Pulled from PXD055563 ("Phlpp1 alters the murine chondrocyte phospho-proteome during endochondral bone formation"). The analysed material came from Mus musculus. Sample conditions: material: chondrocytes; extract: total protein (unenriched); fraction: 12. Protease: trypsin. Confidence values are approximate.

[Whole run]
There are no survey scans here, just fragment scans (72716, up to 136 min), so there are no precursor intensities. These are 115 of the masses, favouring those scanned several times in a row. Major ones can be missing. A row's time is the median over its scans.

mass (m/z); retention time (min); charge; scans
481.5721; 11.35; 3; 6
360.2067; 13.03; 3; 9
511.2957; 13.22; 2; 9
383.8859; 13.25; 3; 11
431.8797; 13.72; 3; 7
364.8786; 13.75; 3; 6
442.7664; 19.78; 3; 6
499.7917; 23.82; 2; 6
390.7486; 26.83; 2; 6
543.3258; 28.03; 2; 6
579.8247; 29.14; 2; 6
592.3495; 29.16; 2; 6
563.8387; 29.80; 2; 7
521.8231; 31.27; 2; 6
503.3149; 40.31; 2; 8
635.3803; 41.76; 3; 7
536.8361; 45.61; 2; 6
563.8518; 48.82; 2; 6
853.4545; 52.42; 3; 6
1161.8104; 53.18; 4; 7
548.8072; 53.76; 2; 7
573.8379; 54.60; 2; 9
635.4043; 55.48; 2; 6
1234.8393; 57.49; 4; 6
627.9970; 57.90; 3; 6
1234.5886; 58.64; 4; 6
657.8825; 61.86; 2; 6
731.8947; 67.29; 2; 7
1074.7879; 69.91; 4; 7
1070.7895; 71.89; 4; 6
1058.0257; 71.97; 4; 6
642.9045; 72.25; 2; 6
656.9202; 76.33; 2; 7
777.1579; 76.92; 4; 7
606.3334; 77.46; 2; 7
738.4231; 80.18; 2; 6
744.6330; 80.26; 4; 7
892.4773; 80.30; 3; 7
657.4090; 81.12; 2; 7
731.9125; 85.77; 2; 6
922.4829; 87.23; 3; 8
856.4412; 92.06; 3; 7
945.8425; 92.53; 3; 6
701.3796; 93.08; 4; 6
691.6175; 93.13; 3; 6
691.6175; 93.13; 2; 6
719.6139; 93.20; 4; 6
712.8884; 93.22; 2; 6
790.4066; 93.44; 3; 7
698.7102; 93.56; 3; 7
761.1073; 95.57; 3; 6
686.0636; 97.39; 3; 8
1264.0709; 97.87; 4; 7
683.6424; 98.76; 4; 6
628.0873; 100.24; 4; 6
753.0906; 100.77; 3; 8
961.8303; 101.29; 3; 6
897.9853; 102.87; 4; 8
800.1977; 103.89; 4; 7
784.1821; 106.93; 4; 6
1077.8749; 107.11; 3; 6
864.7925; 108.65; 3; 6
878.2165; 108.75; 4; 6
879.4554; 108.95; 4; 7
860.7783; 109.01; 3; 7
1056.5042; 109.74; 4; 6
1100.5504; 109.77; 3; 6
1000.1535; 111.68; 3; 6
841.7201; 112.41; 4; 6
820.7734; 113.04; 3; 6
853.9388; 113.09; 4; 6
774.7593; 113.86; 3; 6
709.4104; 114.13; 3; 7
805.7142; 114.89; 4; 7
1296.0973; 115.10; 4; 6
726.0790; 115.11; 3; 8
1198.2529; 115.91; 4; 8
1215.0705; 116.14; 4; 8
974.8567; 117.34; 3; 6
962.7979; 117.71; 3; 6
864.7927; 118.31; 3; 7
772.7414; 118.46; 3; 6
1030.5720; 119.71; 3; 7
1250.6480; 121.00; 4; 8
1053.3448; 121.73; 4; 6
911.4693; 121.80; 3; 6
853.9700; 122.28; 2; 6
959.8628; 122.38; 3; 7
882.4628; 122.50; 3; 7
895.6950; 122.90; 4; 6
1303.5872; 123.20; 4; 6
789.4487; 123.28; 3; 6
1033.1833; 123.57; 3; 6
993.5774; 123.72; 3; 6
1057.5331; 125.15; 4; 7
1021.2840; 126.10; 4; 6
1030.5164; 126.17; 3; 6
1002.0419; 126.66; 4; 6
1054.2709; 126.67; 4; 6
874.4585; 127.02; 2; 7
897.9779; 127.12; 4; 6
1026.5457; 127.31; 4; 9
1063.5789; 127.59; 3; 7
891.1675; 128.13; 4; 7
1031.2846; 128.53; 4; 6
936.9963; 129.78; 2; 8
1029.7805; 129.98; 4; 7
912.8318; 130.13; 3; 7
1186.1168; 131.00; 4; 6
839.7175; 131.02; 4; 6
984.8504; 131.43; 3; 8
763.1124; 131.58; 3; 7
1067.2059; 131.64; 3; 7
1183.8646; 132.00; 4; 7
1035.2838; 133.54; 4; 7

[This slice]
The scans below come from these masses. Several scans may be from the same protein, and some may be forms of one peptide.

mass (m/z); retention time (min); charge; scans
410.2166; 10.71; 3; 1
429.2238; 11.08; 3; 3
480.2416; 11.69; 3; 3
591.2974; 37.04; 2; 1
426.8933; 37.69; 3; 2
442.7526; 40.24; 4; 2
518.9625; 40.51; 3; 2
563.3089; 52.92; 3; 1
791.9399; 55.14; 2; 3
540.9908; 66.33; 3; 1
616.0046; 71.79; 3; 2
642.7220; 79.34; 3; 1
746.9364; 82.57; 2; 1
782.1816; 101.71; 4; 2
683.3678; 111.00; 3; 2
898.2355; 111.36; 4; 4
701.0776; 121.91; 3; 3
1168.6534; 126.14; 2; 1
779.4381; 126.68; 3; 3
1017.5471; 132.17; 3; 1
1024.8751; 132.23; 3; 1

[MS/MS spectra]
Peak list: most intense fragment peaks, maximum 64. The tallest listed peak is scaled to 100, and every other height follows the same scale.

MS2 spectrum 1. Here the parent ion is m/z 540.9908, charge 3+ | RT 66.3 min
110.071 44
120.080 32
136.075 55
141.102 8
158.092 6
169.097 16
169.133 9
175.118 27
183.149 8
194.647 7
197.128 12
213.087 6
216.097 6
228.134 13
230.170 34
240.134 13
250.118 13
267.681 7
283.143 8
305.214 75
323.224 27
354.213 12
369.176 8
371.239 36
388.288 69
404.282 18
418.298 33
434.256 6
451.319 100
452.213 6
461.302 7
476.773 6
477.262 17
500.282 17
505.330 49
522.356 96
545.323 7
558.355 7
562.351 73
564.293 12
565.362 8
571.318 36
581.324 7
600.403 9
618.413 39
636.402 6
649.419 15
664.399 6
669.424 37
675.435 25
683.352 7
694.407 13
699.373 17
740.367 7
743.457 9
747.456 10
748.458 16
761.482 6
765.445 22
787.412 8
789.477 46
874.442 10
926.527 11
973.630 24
Proposed peptide: K[TMTpro]ELNYFAK[TMTpro]
Confidence in the match: 85%
Source protein: Phosphoglycerate kinase 1 (Pgk1, P09411)
Marked peaks: y1 451.319, y2 522.356, intact tag 305.214, b2 562.351, imm Y 136.075, y2-NH3 505.330, b4 789.477, y3 669.424, imm F 120.080, b3 675.435, b2-NH3 545.323, b5^2 476.773, a4 761.482

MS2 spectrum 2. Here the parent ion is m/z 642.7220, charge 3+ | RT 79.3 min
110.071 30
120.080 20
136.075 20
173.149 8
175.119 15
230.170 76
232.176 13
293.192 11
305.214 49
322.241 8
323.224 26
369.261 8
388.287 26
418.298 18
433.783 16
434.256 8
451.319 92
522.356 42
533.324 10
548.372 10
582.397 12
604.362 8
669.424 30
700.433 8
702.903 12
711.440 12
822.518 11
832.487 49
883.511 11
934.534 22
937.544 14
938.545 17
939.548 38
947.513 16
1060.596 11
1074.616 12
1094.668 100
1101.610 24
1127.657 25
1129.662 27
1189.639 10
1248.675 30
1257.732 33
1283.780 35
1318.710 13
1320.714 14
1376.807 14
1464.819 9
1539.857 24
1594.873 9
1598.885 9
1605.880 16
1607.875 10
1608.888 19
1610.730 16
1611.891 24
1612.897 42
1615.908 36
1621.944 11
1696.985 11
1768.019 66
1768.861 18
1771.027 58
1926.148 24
Relative to scan 1, this peptide measures about 305.19 Da heavier. The peaks in common include scan 1's y1, y2 and y3. Shifted by that mass: that scan's b4 to 1094.668.
Proposed peptide: [TMTpro]-K[TMTpro]ELN[Deamidated]YFAK[TMTpro]
Confidence in the match: 99%
Source protein: Phosphoglycerate kinase 1 (Pgk1, P09411)
Marked peaks: b4 1094.668, y1 451.319, y4 832.487, intact tag 305.214, y2 522.356, b5 1257.732, y3 669.424, parent 1926.148, imm Y 136.075, imm F 120.080, y5 947.513, b2^2 433.783, b6^2 702.903, y6 1060.596, y7 1189.639, b1^2 369.261

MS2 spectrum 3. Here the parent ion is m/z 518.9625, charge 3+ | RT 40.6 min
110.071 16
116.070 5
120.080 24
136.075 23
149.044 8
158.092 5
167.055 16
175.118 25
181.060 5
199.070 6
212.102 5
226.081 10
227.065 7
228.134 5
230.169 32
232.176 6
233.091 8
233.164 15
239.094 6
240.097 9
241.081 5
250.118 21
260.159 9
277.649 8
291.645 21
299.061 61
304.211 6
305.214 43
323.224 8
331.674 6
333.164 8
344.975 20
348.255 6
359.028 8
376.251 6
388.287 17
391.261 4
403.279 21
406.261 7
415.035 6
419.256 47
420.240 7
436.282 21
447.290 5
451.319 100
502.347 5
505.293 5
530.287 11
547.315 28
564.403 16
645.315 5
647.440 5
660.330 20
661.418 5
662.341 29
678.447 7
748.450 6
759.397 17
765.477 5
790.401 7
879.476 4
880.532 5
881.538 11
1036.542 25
Proposed peptide: [TMTpro]-NQDQSNLK[TMTpro]
Confidence in the match: 99%
Source protein: Phosphopentomutase (Pgm2, Q7TSV4)
Marked peaks: y1 451.319, b1 419.256, intact tag 305.214, b3 662.341, b2 547.315, y2 564.403, b2-NH3 530.287, b4 790.401, y3 678.447, y4-NH3 748.450, y3-NH3 661.418, y4 765.477, b3-NH3 645.315, a1 391.261

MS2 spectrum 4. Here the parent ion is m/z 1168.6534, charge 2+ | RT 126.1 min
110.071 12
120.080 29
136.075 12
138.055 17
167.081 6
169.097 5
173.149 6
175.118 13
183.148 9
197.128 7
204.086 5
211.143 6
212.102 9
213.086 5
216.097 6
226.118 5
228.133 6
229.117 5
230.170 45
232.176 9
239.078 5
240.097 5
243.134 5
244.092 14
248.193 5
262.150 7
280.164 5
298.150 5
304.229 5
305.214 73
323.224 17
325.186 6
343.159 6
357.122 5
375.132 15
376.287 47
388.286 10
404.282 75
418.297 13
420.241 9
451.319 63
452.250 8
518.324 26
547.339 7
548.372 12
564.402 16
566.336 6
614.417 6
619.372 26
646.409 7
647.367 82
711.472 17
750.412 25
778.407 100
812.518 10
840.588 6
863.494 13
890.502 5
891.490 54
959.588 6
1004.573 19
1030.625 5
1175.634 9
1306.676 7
Proposed peptide: [TMTpro]-VNEMIIGGGMAFTFLK[TMTpro]
Confidence in the match: 99%
Source protein: Phosphoglycerate kinase 1 (Pgk1, P09411)
Marked peaks: b4 778.407, b3 647.367, b1 404.282, intact tag 305.214, y1 451.319, b5 891.490, a1 376.287, imm F 120.080, b2 518.324, a3 619.372, a4 750.412, b6 1004.573, y3 711.472, y2 564.402, internal NEM 375.132, internal NE 244.092, a5 863.494, y4 812.518, b9 1175.634, b10 1306.676, internal IGG 228.133, internal NE-CO 216.097, y5 959.588, y6 1030.625, internal NEM-H2O 357.122

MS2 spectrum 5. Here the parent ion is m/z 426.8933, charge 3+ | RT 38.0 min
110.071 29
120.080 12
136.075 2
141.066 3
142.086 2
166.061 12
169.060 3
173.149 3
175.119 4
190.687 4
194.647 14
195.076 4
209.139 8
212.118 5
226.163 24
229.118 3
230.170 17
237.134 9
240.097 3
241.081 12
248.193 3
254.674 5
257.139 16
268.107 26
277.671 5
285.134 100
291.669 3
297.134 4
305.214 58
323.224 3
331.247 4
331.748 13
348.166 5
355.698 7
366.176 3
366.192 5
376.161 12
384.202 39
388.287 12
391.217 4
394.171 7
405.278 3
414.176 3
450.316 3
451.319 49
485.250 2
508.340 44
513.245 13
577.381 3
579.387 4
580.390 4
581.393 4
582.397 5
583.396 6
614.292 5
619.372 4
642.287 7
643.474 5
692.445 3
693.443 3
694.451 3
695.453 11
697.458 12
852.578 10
Proposed peptide: FHVEEEGK[TMTpro]
Confidence in the match: 99%
Source protein: Phosphoglycerate kinase 1 (Pgk1, P09411) (or a close relative)
Marked peaks: b2 285.134, intact tag 305.214, y1 451.319, y2 508.340, b3 384.202, imm H 110.071, y1^2 226.163, a2 257.139, b4 513.245, imm F 120.080, internal HV 237.134, internal HV-CO 209.139, b5 642.287, internal HVE-H2O 348.166, y2^2 254.674, a5 614.292, b3-H2O 366.192, y3-H2O 619.372, internal HVE 366.176, internal VE 229.118, a4 485.250

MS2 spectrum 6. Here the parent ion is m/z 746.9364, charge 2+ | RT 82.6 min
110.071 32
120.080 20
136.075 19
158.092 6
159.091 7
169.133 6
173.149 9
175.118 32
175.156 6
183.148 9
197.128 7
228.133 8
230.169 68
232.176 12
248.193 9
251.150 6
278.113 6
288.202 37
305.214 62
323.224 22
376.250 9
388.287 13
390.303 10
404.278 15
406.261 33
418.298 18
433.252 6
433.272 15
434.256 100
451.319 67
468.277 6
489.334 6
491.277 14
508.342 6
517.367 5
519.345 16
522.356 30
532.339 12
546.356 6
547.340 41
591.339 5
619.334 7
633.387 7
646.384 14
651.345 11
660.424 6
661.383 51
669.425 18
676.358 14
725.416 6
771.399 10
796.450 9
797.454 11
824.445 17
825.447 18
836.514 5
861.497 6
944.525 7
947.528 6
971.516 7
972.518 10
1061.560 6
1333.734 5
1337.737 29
Against scan 1, the neutral mass is about 128.09 Da lighter. Shared peaks include that scan's y1, y2 and y3. Moved by the same mass: that scan's b2 to 434.256 (b1 here), b3 to 547.340 (b2 here), b4 to 661.383 (b3 here).
Proposed peptide: [TMTpro]-ELNYFAK[TMTpro]
Confidence in the match: 98%
Source protein: Phosphoglycerate kinase 1 (Pgk1, P09411)
Marked peaks: b1 434.256, y1 451.319, intact tag 305.214, b3 661.383, b2 547.340, a1 406.261, y2 522.356, imm F 120.080, imm Y 136.075, y3 669.425, b4 824.445, a2 519.345, a4 796.450, b5 971.516, a3 633.387

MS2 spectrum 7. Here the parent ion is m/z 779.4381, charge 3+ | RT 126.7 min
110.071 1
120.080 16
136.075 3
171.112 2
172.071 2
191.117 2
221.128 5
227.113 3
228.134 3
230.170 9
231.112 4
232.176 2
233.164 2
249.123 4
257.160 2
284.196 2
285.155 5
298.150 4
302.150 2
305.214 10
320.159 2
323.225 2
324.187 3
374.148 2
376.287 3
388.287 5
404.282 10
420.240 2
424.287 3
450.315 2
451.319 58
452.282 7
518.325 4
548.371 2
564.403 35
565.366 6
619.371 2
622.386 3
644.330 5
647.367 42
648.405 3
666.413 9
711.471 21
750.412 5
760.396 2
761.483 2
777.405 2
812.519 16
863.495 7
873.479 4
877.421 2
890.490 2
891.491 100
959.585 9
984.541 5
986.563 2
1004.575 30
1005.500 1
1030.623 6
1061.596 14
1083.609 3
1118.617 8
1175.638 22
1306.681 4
Same neutral mass as scan 4, at another charge. Recurring here: scan 4's b9, b10, y1, y2, y3, y4, y5 and y6.
Proposed peptide: [TMTpro]-VNEMIIGGGMAFTFLK[TMTpro]
Confidence in the match: 99%
Source protein: Phosphoglycerate kinase 1 (Pgk1, P09411)
Marked peaks: b5 891.491, y1 451.319, b3 647.367, y2 564.403, b6 1004.575, b9 1175.638, y3 711.471, y4 812.519, imm F 120.080, b7 1061.596, intact tag 305.214, b1 404.282, y5 959.585, b8 1118.617, a5 863.495, y6 1030.623, internal IGGG 285.155, internal FT-CO 221.128, b2 518.325, b5-H2O 873.479, b10 1306.681, internal FT-H2O 231.112, internal FT 249.123, internal IGG 228.134, a1 376.287, b4-H2O 760.396, internal AFT-H2O 302.150, a3 619.371, b6-H2O 986.563, internal AFT 320.159, internal IG 171.112, internal IIG 284.196, internal GGG 172.071

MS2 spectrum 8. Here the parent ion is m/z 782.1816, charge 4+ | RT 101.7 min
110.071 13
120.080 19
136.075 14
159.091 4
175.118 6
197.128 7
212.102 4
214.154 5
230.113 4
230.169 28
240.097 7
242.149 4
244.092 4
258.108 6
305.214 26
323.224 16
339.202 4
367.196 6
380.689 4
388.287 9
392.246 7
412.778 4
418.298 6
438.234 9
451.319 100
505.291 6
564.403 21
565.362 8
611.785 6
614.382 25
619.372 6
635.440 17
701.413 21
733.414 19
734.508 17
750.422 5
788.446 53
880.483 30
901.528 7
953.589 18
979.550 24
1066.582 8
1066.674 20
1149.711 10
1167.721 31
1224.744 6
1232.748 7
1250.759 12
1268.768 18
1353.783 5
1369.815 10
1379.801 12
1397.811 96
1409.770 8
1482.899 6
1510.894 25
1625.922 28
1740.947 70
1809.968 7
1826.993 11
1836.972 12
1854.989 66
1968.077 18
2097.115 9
Proposed peptide: [TMTpro]-SK[TMTpro]ELTTEIDN[Deamidated]NIEQISSYK[TMTpro]
Confidence in the match: 50%
Also possible: [TMTpro]-SK[TMTpro]ELTTEIDNN[Deamidated]IEQISSYK[TMTpro], probability 50%
Source protein: Keratin, type I cytoskeletal 10 (KRT10, P13645, Homo sapiens) (or a close relative), a common contaminant
Marked peaks (top candidate): y1 451.319, b7 1397.811, b10 1740.947, b11 1854.989, y4 788.446, b5 1167.721, b9 1625.922, intact tag 305.214, y2 614.382, b8 1510.894, y3 701.413, b4 1066.674, b12 1968.077, b3 953.589, b6 1268.768, imm Y 136.075, b11-H2O 1836.972, b6-H2O 1250.759, b7-H2O 1379.801, a11 1826.993, b5-H2O 1149.711, a7 1369.815, b13 2097.115, b1 392.246, y5 901.528, internal EQ-H2O 240.097, internal EQ 258.108, a8 1482.899, internal QI-CO 214.154, internal EQ-CO 230.113, internal QI 242.149, b2^2 412.778

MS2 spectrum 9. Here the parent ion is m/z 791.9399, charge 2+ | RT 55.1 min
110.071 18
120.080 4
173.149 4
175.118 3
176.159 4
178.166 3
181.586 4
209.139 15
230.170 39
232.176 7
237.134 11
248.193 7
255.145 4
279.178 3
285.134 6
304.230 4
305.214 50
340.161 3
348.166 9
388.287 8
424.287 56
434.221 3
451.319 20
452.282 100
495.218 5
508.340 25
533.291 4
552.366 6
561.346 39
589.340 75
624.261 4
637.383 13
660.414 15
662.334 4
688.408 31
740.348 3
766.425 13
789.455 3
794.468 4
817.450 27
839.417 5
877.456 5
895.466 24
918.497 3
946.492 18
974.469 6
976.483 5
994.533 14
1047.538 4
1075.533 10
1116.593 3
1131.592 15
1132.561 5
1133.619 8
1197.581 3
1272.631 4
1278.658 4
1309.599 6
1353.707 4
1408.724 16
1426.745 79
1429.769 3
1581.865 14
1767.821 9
Against scan 5, this peptide measures about 304.21 Da heavier. Shared peaks include scan 5's y1 and y2. Moved by the same mass: that scan's b2 to 589.340, b3 to 688.408, b4 to 817.450, b5 to 946.492.
Proposed peptide: [TMTpro]-FHVEEEGK[TMTpro]
Confidence in the match: 99%
Source protein: Phosphoglycerate kinase 1 (Pgk1, P09411) (or a close relative)
Marked peaks: b1 452.282, b2 589.340, a1 424.287, intact tag 305.214, a2 561.346, b3 688.408, b4 817.450, y2 508.340, y5 895.466, y1 451.319, b5 946.492, imm H 110.071, y7 1131.592, internal HV-CO 209.139, a3 660.414, y6 994.533, y4 766.425, y3 637.383, internal HV 237.134, b6 1075.533, y5-H2O 877.456, internal HVEE 495.218, b7 1132.561, a6 1047.538, imm F 120.080, a4 789.455, a5 918.497

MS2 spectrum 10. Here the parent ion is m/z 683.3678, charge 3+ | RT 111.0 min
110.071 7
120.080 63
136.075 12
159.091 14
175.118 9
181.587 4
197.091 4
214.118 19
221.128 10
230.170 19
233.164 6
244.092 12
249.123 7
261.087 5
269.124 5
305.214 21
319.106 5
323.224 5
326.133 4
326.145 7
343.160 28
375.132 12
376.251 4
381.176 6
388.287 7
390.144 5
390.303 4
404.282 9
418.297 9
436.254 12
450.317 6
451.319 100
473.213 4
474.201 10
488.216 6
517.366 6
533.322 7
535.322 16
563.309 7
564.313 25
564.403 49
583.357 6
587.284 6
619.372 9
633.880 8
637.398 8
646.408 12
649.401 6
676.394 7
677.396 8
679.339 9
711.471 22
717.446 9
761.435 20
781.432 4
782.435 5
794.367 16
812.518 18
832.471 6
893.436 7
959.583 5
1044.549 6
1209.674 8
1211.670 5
Against scan 4, this peptide measures about 288.21 Da lighter. Recurring here: that scan's y1, y2, y3, y4 and y5.
Proposed peptide: VNEMIIGGGM[Oxidation]AFTFLK[TMTpro]
Confidence in the match: 99%
Source protein: Phosphoglycerate kinase 1 (Pgk1, P09411)
Marked peaks: y1 451.319, imm F 120.080, y2 564.403, b3 343.160, y3 711.471, intact tag 305.214, b2 214.118, y4 812.518, internal NEM 375.132, internal NE 244.092, internal FT-CO 221.128, b4 474.201, internal FT 249.123, internal NEMI 488.216, b5 587.284, internal GGGM[Oxidation] 319.106, y5 959.583, b3-NH3 326.133, b2-NH3 197.091

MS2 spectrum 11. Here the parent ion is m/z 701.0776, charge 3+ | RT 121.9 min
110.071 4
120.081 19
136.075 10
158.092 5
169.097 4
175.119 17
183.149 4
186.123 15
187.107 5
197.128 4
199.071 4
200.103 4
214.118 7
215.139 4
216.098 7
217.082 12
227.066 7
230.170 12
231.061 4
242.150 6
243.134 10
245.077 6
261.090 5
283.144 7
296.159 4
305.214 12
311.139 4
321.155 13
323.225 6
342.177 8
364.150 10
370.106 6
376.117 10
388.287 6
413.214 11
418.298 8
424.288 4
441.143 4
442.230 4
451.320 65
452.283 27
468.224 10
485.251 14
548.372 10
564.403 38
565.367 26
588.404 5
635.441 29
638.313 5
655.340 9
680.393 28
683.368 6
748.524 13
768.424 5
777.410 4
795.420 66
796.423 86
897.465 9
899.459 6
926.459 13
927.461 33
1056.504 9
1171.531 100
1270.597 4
Proposed peptide: NVQALEIELQSQLALK[TMTpro]
Confidence in the match: 99%
Source protein: Keratin, type I cytoskeletal 10 (KRT10, P13645, Homo sapiens) (or a close relative), a common contaminant
Marked peaks: y1 451.320, y2 564.403, y3 635.441, a2 186.123, y4 748.524, intact tag 305.214, b4 413.214, b8 897.465, b6 655.340, b3 342.177, b2 214.118, b7 768.424, b6-NH3 638.313, internal QALE 442.230

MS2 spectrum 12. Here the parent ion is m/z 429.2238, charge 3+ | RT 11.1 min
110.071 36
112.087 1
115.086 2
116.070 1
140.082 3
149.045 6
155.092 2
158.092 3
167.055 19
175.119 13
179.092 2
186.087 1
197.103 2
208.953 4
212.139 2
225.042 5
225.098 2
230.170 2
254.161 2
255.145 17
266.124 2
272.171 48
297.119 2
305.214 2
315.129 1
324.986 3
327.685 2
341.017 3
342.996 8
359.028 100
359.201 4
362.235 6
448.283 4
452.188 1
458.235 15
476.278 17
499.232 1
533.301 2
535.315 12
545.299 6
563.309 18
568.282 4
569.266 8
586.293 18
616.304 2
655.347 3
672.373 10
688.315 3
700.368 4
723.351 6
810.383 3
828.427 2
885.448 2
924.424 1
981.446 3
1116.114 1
Proposed peptide: [TMTpro]-GNSHQGEPR
Confidence in the match: 99%
Source protein: Keratin, type I cytoskeletal 10 (KRT10, P13645, Homo sapiens) (or a close relative), a common contaminant
Marked peaks: y2 272.171, imm H 110.071, b3 563.309, y5 586.293, y2-NH3 255.145, b2 476.278, y4 458.235, y1 175.119, a3 535.315, a4 672.373, y5-NH3 569.266, y6 723.351, b1 362.235, b3-H2O 545.299, b4 700.368, y5-H2O 568.282, a2 448.283, y1-NH3 158.092, y7 810.383, b5 828.427, internal SH 225.098, internal SH-CO 197.103, intact tag 305.214, internal QGE-H2O 297.119, b6 885.448, y2-H2O 254.161, internal HQ 266.124, internal QGE 315.129, y8 924.424, internal HQGE 452.188, internal QG 186.087, imm R-NH3 112.087, b7-NH3^2 499.232

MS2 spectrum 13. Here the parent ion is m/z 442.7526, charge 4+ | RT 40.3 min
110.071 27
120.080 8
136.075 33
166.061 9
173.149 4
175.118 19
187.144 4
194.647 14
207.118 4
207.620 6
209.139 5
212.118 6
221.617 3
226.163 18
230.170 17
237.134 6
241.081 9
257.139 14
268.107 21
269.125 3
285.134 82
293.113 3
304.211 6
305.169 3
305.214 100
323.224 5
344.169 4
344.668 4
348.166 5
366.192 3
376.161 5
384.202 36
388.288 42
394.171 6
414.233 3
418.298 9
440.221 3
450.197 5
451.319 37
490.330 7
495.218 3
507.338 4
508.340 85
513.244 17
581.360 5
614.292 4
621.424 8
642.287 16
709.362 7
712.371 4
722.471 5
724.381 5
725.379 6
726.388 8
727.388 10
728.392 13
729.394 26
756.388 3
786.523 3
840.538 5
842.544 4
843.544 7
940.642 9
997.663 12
Against scan 5, this peptide measures about 489.32 Da heavier. The peaks in common include that scan's b2, b3, b4, b5, y1, y1^2 and y2.
Proposed peptide: FHVEEEGK[TMTpro]GK[TMTpro]
Confidence in the match: 99%
Source protein: Phosphoglycerate kinase 1 (Pgk1, P09411) (or a close relative)
Marked peaks: intact tag 305.214, y2 508.340, b2 285.134, y1 451.319, b3 384.202, imm H 110.071, y1^2 226.163, b4 513.244, b5 642.287, a2 257.139, y4 997.663, y3 940.642, imm F 120.080, y2-H2O 490.330, internal HV 237.134, internal HV-CO 209.139, a5 614.292, b3-H2O 366.192, internal HVEE 495.218

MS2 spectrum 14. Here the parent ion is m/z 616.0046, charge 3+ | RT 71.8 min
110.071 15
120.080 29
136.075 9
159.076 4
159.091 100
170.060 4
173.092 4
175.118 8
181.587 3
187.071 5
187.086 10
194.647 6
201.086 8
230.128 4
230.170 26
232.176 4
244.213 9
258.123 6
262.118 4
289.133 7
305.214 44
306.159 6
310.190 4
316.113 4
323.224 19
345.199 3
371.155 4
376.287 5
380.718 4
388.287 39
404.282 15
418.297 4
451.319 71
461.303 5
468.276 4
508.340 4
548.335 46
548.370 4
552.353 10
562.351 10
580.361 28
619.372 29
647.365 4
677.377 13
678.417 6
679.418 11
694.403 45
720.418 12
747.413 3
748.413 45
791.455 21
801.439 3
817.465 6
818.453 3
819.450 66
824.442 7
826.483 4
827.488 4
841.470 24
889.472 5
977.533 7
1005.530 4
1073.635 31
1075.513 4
Proposed peptide: K[TMTpro]DAEAWFNEK[TMTpro]
Confidence in the match: 95%
Source protein: Keratin, type I cytoskeletal 10 (KRT10, P13645, Homo sapiens) (or a close relative), a common contaminant
Marked peaks: imm W 159.091, y1 451.319, b5 819.450, b2 548.335, b4 748.413, y3 694.403, intact tag 305.214, b3 619.372, imm F 120.080, y2 580.361, y4 841.470, a5 791.455, y3-NH3 677.377, a4 720.418, y2-H2O 562.351, internal AE 201.086, y4-NH3 824.442, a6 977.533, internal AW 258.123, internal DA 187.071, internal AW-CO 230.128, internal AE-CO 173.092, internal DA-CO 159.076, internal DAE 316.113, internal FN 262.118, b3^2 310.190, b6 1005.530, b5-H2O 801.439

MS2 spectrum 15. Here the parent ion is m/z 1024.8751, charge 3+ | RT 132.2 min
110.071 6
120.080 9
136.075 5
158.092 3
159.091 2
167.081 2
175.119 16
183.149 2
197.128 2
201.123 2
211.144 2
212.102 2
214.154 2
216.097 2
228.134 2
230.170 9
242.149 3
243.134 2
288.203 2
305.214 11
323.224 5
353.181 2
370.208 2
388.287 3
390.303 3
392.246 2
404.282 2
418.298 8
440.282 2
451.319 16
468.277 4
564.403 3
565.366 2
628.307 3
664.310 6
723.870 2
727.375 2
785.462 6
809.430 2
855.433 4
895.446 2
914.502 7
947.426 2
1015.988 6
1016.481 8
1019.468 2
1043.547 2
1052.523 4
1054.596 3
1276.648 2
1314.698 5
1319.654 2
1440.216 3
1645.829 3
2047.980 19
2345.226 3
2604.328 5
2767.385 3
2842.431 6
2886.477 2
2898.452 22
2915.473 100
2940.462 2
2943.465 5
Proposed peptide: no reliable match

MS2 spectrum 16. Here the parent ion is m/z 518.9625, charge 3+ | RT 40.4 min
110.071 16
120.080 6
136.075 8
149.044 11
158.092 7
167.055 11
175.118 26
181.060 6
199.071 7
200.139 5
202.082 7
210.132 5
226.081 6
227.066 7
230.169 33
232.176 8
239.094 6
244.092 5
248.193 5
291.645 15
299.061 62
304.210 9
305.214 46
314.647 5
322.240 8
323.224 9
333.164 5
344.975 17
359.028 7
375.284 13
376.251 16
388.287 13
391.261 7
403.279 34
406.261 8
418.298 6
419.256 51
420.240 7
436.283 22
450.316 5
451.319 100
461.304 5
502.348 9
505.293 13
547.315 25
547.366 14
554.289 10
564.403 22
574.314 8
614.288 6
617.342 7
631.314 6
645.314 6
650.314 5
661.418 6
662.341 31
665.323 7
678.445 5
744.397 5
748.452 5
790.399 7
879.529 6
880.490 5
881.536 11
The same precursor as scan 3 and at about the same time. Shared peaks include scan 3's b1, b2, b3, b4, y1, y2 and y3.
Proposed peptide: [TMTpro]-NQDQSNLK[TMTpro]
Confidence in the match: 99%
Source protein: Phosphopentomutase (Pgm2, Q7TSV4)
Marked peaks: y1 451.319, b1 419.256, intact tag 305.214, b3 662.341, b2 547.315, y2 564.403, a1 391.261, b4 790.399, b3-NH3 645.314, y3-NH3 661.418, y4-NH3 748.452, y3 678.445

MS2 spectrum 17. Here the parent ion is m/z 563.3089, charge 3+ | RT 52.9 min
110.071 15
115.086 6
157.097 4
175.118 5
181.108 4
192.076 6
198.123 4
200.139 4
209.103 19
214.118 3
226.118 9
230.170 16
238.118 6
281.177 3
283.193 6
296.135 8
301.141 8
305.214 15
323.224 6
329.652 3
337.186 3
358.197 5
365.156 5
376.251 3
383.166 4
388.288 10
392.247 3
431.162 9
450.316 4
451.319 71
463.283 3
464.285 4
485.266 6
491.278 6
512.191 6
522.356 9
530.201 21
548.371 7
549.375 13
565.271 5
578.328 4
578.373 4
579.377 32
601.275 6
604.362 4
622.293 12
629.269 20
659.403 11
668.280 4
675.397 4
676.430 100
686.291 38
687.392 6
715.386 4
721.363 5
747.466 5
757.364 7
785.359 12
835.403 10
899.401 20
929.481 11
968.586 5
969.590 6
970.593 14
Proposed peptide: AHSSM[Oxidation]VGVNLPQK[TMTpro]
Confidence in the match: 99%
Source protein: Phosphoglycerate kinase 1 (Pgk1, P09411)
Marked peaks: y3 676.430, y1 451.319, b7 686.291, y2 579.377, b5 530.201, b9 899.401, b6 629.269, b2 209.103, imm H 110.071, intact tag 305.214, b8 785.359, b7-CH4SO 622.293, y3-NH3 659.403, b9-CH4SO 835.403, internal PQ 226.118, b3 296.135, a8 757.364, b5-H2O 512.191, a6 601.275, b8-CH4SO 721.363, b4-H2O 365.156, b6-CH4SO 565.271, internal PQ-CO 198.123, a2 181.108, internal VG 157.097, b4 383.166, b7-H2O 668.280, internal VN 214.118

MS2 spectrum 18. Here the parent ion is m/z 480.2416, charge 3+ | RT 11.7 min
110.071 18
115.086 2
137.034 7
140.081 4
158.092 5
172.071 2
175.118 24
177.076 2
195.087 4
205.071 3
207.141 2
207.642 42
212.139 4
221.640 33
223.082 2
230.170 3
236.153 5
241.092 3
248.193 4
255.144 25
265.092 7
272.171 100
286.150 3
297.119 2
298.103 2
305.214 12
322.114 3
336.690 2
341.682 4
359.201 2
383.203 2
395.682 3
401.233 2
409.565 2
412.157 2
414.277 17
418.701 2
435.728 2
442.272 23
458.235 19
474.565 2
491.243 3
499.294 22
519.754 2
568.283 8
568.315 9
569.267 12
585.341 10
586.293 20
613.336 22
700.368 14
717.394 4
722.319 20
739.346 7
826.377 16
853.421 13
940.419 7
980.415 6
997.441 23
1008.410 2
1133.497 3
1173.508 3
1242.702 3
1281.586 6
Against scan 12, this peptide measures about 153.05 Da heavier. The peaks in common include that scan's y1, y2, y4 and y5. Shifted by that mass: scan 12's b4 to 853.421 (b5 here).
Proposed peptide: [TMTpro]-HGNSH[Oxidation]QGEPR
Confidence in the match: 90%
Source protein: Keratin, type I cytoskeletal 10 (KRT10, P13645, Homo sapiens) (or a close relative), a common contaminant
Marked peaks: y2 272.171, b1^2 221.640, y2-NH3 255.144, y1 175.118, y9 997.441, b1 442.272, b3 613.336, b2 499.294, y5 586.293, y6-NH3 722.319, y4 458.235, imm H 110.071, a1 414.277, y7 826.377, b4 700.368, b5 853.421, y5-NH3 569.267, intact tag 305.214, a3 585.341, y5-H2O 568.283, y6 739.346, y8 940.419, y9-NH3 980.415, y1-NH3 158.092, b4-H2O^2 341.682, internal SH[Oxidation] 241.092, b6^2 491.243, internal SH[Oxidation]-H2O 223.082, b7^2 519.754, b5-NH3^2 418.701, internal GN 172.071, parent-NH3^3 474.565, internal GNSH[Oxidation] 412.157, y3-H2O 383.203

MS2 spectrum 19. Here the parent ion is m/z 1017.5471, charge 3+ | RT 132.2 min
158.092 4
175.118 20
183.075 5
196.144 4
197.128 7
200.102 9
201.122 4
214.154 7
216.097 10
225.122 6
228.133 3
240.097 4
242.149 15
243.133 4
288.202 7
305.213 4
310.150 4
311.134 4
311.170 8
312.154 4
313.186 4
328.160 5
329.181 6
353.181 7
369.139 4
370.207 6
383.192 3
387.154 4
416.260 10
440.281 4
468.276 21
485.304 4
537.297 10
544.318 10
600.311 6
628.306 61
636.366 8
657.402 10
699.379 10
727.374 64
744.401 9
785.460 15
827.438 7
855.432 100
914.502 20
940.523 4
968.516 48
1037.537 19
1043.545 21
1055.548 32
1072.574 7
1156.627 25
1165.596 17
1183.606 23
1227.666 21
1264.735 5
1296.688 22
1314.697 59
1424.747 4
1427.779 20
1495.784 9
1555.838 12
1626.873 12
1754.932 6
Proposed peptide: [TMTpro]-YC[Carbamidomethyl]VQLSQIQAQISALEEQLQQIR
Confidence in the match: 99%
Source protein: Keratin, type I cytoskeletal 10 (KRT10, P13645, Homo sapiens) (or a close relative), a common contaminant
Marked peaks: b4 855.432, b3 727.374, b2 628.306, y11 1314.697, b5 968.516, b6 1055.548, y9 1156.627, b7 1183.606, b8 1296.688, y8 1043.545, y10 1227.666, b1 468.276, y7 914.502, y12 1427.779, y1 175.118, b6-H2O 1037.537, b7-H2O 1165.596, internal QL 242.149, y6 785.460, y13 1555.838, y14 1626.873, y5 657.402, y4 544.318, internal SQ 216.097, a3 699.379, y3 416.260, b10 1495.784, internal QA 200.102, internal QLS-H2O 311.170, a4 827.438, internal QL-CO 214.154, y2 288.202, internal QIQ 370.207, internal QLS 329.181, y15 1754.932, a2 600.311, internal LE-H2O 225.122, internal QAQ 328.160, a5 940.523, a1 440.281, internal LS 201.122, intact tag 305.213, y1-NH3 158.092, internal IQA 313.186, internal LE 243.133, b9 1424.747, internal VQ 228.133

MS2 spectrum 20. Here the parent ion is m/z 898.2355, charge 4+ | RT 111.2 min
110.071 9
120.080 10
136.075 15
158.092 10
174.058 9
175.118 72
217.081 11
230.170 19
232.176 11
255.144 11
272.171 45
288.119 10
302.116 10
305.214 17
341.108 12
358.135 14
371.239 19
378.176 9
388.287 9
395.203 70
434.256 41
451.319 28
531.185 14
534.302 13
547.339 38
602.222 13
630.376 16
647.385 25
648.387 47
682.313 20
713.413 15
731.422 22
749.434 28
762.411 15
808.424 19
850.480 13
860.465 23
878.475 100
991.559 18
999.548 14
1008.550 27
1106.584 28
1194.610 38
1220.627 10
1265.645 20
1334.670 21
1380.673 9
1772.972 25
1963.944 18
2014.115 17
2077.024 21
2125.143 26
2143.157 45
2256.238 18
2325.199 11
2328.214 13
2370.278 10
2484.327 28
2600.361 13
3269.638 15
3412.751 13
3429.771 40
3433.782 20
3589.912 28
Proposed peptide: [TMTpro]-ELTTEIDNNIEQISSYK[TMTpro]SEITELRR
Confidence in the match: 99%
Source protein: Keratin, type I cytoskeletal 10 (KRT10, P13645, Homo sapiens) (or a close relative), a common contaminant
Marked peaks: b5 878.475, y1 175.118, b3 648.387, y15 2143.157, b1 434.256, b2 547.339, b4 749.434, y18 2484.327, parent 3589.912, b7 1106.584, y15-H2O 2125.143, y12 1772.972, b5-H2O 860.465, b4-H2O 731.422, b9 1334.670, y16 2256.238, b6 991.559, y14 2014.115, intact tag 305.214, b3-H2O 630.376, imm Y 136.075, a5 850.480, internal SE 217.081, y1-NH3 158.092, b8 1220.627, y17 2370.278

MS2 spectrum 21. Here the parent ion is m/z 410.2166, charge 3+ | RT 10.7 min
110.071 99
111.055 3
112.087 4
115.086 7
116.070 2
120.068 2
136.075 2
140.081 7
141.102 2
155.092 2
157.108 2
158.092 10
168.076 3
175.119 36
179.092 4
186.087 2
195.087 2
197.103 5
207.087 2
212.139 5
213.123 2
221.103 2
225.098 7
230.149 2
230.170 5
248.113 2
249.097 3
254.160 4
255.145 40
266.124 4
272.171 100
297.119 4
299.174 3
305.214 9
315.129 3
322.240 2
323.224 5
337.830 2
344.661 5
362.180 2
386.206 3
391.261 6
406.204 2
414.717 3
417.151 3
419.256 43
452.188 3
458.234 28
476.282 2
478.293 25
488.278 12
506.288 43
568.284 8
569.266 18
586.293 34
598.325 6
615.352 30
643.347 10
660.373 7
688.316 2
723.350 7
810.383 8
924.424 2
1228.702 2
Compared with scan 12, this peptide measures about 57.02 Da lighter. The peaks in common include that scan's y1, y2, y4, y5, y6 and y7. Shifted by that mass: scan 12's b2 to 419.256 (b1 here), b3 to 506.288 (b2 here), b4 to 643.347 (b3 here).
Proposed peptide: [TMTpro]-NSHQGEPR
Confidence in the match: 99%
Source protein: Keratin, type I cytoskeletal 10 (KRT10, P13645, Homo sapiens) (or a close relative), a common contaminant
Marked peaks: y2 272.171, imm H 110.071, b2 506.288, b1 419.256, y2-NH3 255.145, y1 175.119, y5 586.293, a3 615.352, y4 458.234, a2 478.293, y5-NH3 569.266, b2-H2O 488.278, y1-NH3 158.092, b3 643.347, intact tag 305.214, y5-H2O 568.284, y7 810.383, internal SH 225.098, y6 723.350, a1 391.261, internal SH-CO 197.103, internal QGE-H2O 297.119, imm R-NH3 112.087, y2-H2O 254.160, internal HQ 266.124, b5^2 414.717, internal QGE 315.129, b4^2 386.206, internal HQGE 452.188, y1-H2O 157.108, internal QG 186.087, y6^2 362.180, internal SH-H2O 207.087, b5-NH3^2 406.204

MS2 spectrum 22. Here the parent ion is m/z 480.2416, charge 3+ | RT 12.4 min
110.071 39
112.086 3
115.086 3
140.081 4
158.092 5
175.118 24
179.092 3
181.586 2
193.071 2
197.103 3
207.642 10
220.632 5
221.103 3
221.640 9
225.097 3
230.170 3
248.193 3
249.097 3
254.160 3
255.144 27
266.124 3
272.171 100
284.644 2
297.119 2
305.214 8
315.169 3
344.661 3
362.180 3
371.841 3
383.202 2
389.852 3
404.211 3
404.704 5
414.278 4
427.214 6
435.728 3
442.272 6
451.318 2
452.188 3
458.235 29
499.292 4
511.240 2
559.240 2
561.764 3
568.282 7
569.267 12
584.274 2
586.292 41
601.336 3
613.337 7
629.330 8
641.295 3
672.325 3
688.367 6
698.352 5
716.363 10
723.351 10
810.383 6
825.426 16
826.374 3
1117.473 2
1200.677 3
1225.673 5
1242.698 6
Proposed peptide: unidentified

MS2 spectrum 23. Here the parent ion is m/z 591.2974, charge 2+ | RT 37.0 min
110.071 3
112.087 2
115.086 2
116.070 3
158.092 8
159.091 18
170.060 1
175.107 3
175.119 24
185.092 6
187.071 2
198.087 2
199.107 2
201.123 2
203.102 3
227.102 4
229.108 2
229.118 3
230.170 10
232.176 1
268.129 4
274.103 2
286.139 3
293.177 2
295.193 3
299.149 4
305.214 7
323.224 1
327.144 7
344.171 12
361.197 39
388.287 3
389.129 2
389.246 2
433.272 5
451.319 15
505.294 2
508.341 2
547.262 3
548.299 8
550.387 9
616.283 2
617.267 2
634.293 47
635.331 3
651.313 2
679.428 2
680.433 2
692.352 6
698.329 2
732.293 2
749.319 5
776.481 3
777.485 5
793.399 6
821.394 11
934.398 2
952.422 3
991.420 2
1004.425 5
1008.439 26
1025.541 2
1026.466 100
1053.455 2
Proposed peptide: [TMTpro]-QDSGEWR
Confidence in the match: 99%
Source protein: Phosphopentomutase (Pgm2, Q7TSV4)
Marked peaks: y5 634.293, y2 361.197, y1 175.119, imm W 159.091, y2-NH3 344.171, b5 821.394, b2 548.299, y1-NH3 158.092, intact tag 305.214, a5 793.399, b4 692.352, b1 433.272, y6 749.319, b3 635.331, y4 547.262, y6-NH3 732.293, y5-NH3 617.267, internal SGE 274.103, internal GE 187.071, y5-H2O 616.283, internal DSGE 389.129, imm R-NH3 112.087

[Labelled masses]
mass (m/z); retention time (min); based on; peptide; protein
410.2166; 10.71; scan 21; [TMTpro]-NSHQGEPR; KRT10 of Homo sapiens (or a close relative), a contaminant
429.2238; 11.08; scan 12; [TMTpro]-GNSHQGEPR; KRT10 of Homo sapiens (or a close relative), a contaminant
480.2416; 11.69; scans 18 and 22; [TMTpro]-HGNSH[Oxidation]QGEPR; KRT10 of Homo sapiens (or a close relative), a contaminant
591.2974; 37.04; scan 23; [TMTpro]-QDSGEWR; Pgm2
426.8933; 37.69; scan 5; FHVEEEGK[TMTpro]; Pgk1 (or a close relative)
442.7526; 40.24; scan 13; FHVEEEGK[TMTpro]GK[TMTpro]; Pgk1 (or a close relative)
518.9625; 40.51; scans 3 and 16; [TMTpro]-NQDQSNLK[TMTpro]; Pgm2
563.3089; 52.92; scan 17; AHSSM[Oxidation]VGVNLPQK[TMTpro]; Pgk1
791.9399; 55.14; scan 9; [TMTpro]-FHVEEEGK[TMTpro]; Pgk1 (or a close relative)
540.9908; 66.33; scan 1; K[TMTpro]ELNYFAK[TMTpro]; Pgk1
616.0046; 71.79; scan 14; K[TMTpro]DAEAWFNEK[TMTpro]; KRT10 of Homo sapiens (or a close relative), a contaminant
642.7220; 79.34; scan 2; [TMTpro]-K[TMTpro]ELN[Deamidated]YFAK[TMTpro]; Pgk1
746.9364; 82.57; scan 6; [TMTpro]-ELNYFAK[TMTpro]; Pgk1
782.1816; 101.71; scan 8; [TMTpro]-SK[TMTpro]ELTTEIDN[Deamidated]NIEQISSYK[TMTpro] (site uncertain); KRT10 of Homo sapiens (or a close relative), a contaminant
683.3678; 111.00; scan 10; VNEMIIGGGM[Oxidation]AFTFLK[TMTpro]; Pgk1
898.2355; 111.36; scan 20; [TMTpro]-ELTTEIDNNIEQISSYK[TMTpro]SEITELRR; KRT10 of Homo sapiens (or a close relative), a contaminant
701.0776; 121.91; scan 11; NVQALEIELQSQLALK[TMTpro]; KRT10 of Homo sapiens (or a close relative), a contaminant
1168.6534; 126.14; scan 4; [TMTpro]-VNEMIIGGGMAFTFLK[TMTpro]; Pgk1
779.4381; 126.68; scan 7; [TMTpro]-VNEMIIGGGMAFTFLK[TMTpro]; Pgk1
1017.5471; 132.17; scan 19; [TMTpro]-YC[Carbamidomethyl]VQLSQIQAQISALEEQLQQIR; KRT10 of Homo sapiens (or a close relative), a contaminant
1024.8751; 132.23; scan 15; unknown; -

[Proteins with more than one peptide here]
- Scans 1, 2, 4, 5, 6, 7, 9, 10, 13 and 17: 6 peptides of Phosphoglycerate kinase 1 (Pgk1, P09411). These scans cover residues 124-133, 172-184, 192-199 and 231-246 of its 417 residues. 2 of the peptides could also come from a close relative.
- Scans 3, 16 and 23: 2 peptides of Phosphopentomutase (Pgm2, Q7TSV4). These scans cover residues 342-348 and 371-378 of its 620 residues.
- Scans 8, 11, 12, 14, 18, 19, 20 and 21: 8 peptides of Keratin, type I cytoskeletal 10 (KRT10, P13645, Homo sapiens), a common contaminant. These scans cover residues 185-194, 334-386 and 400-422 of its 584 residues.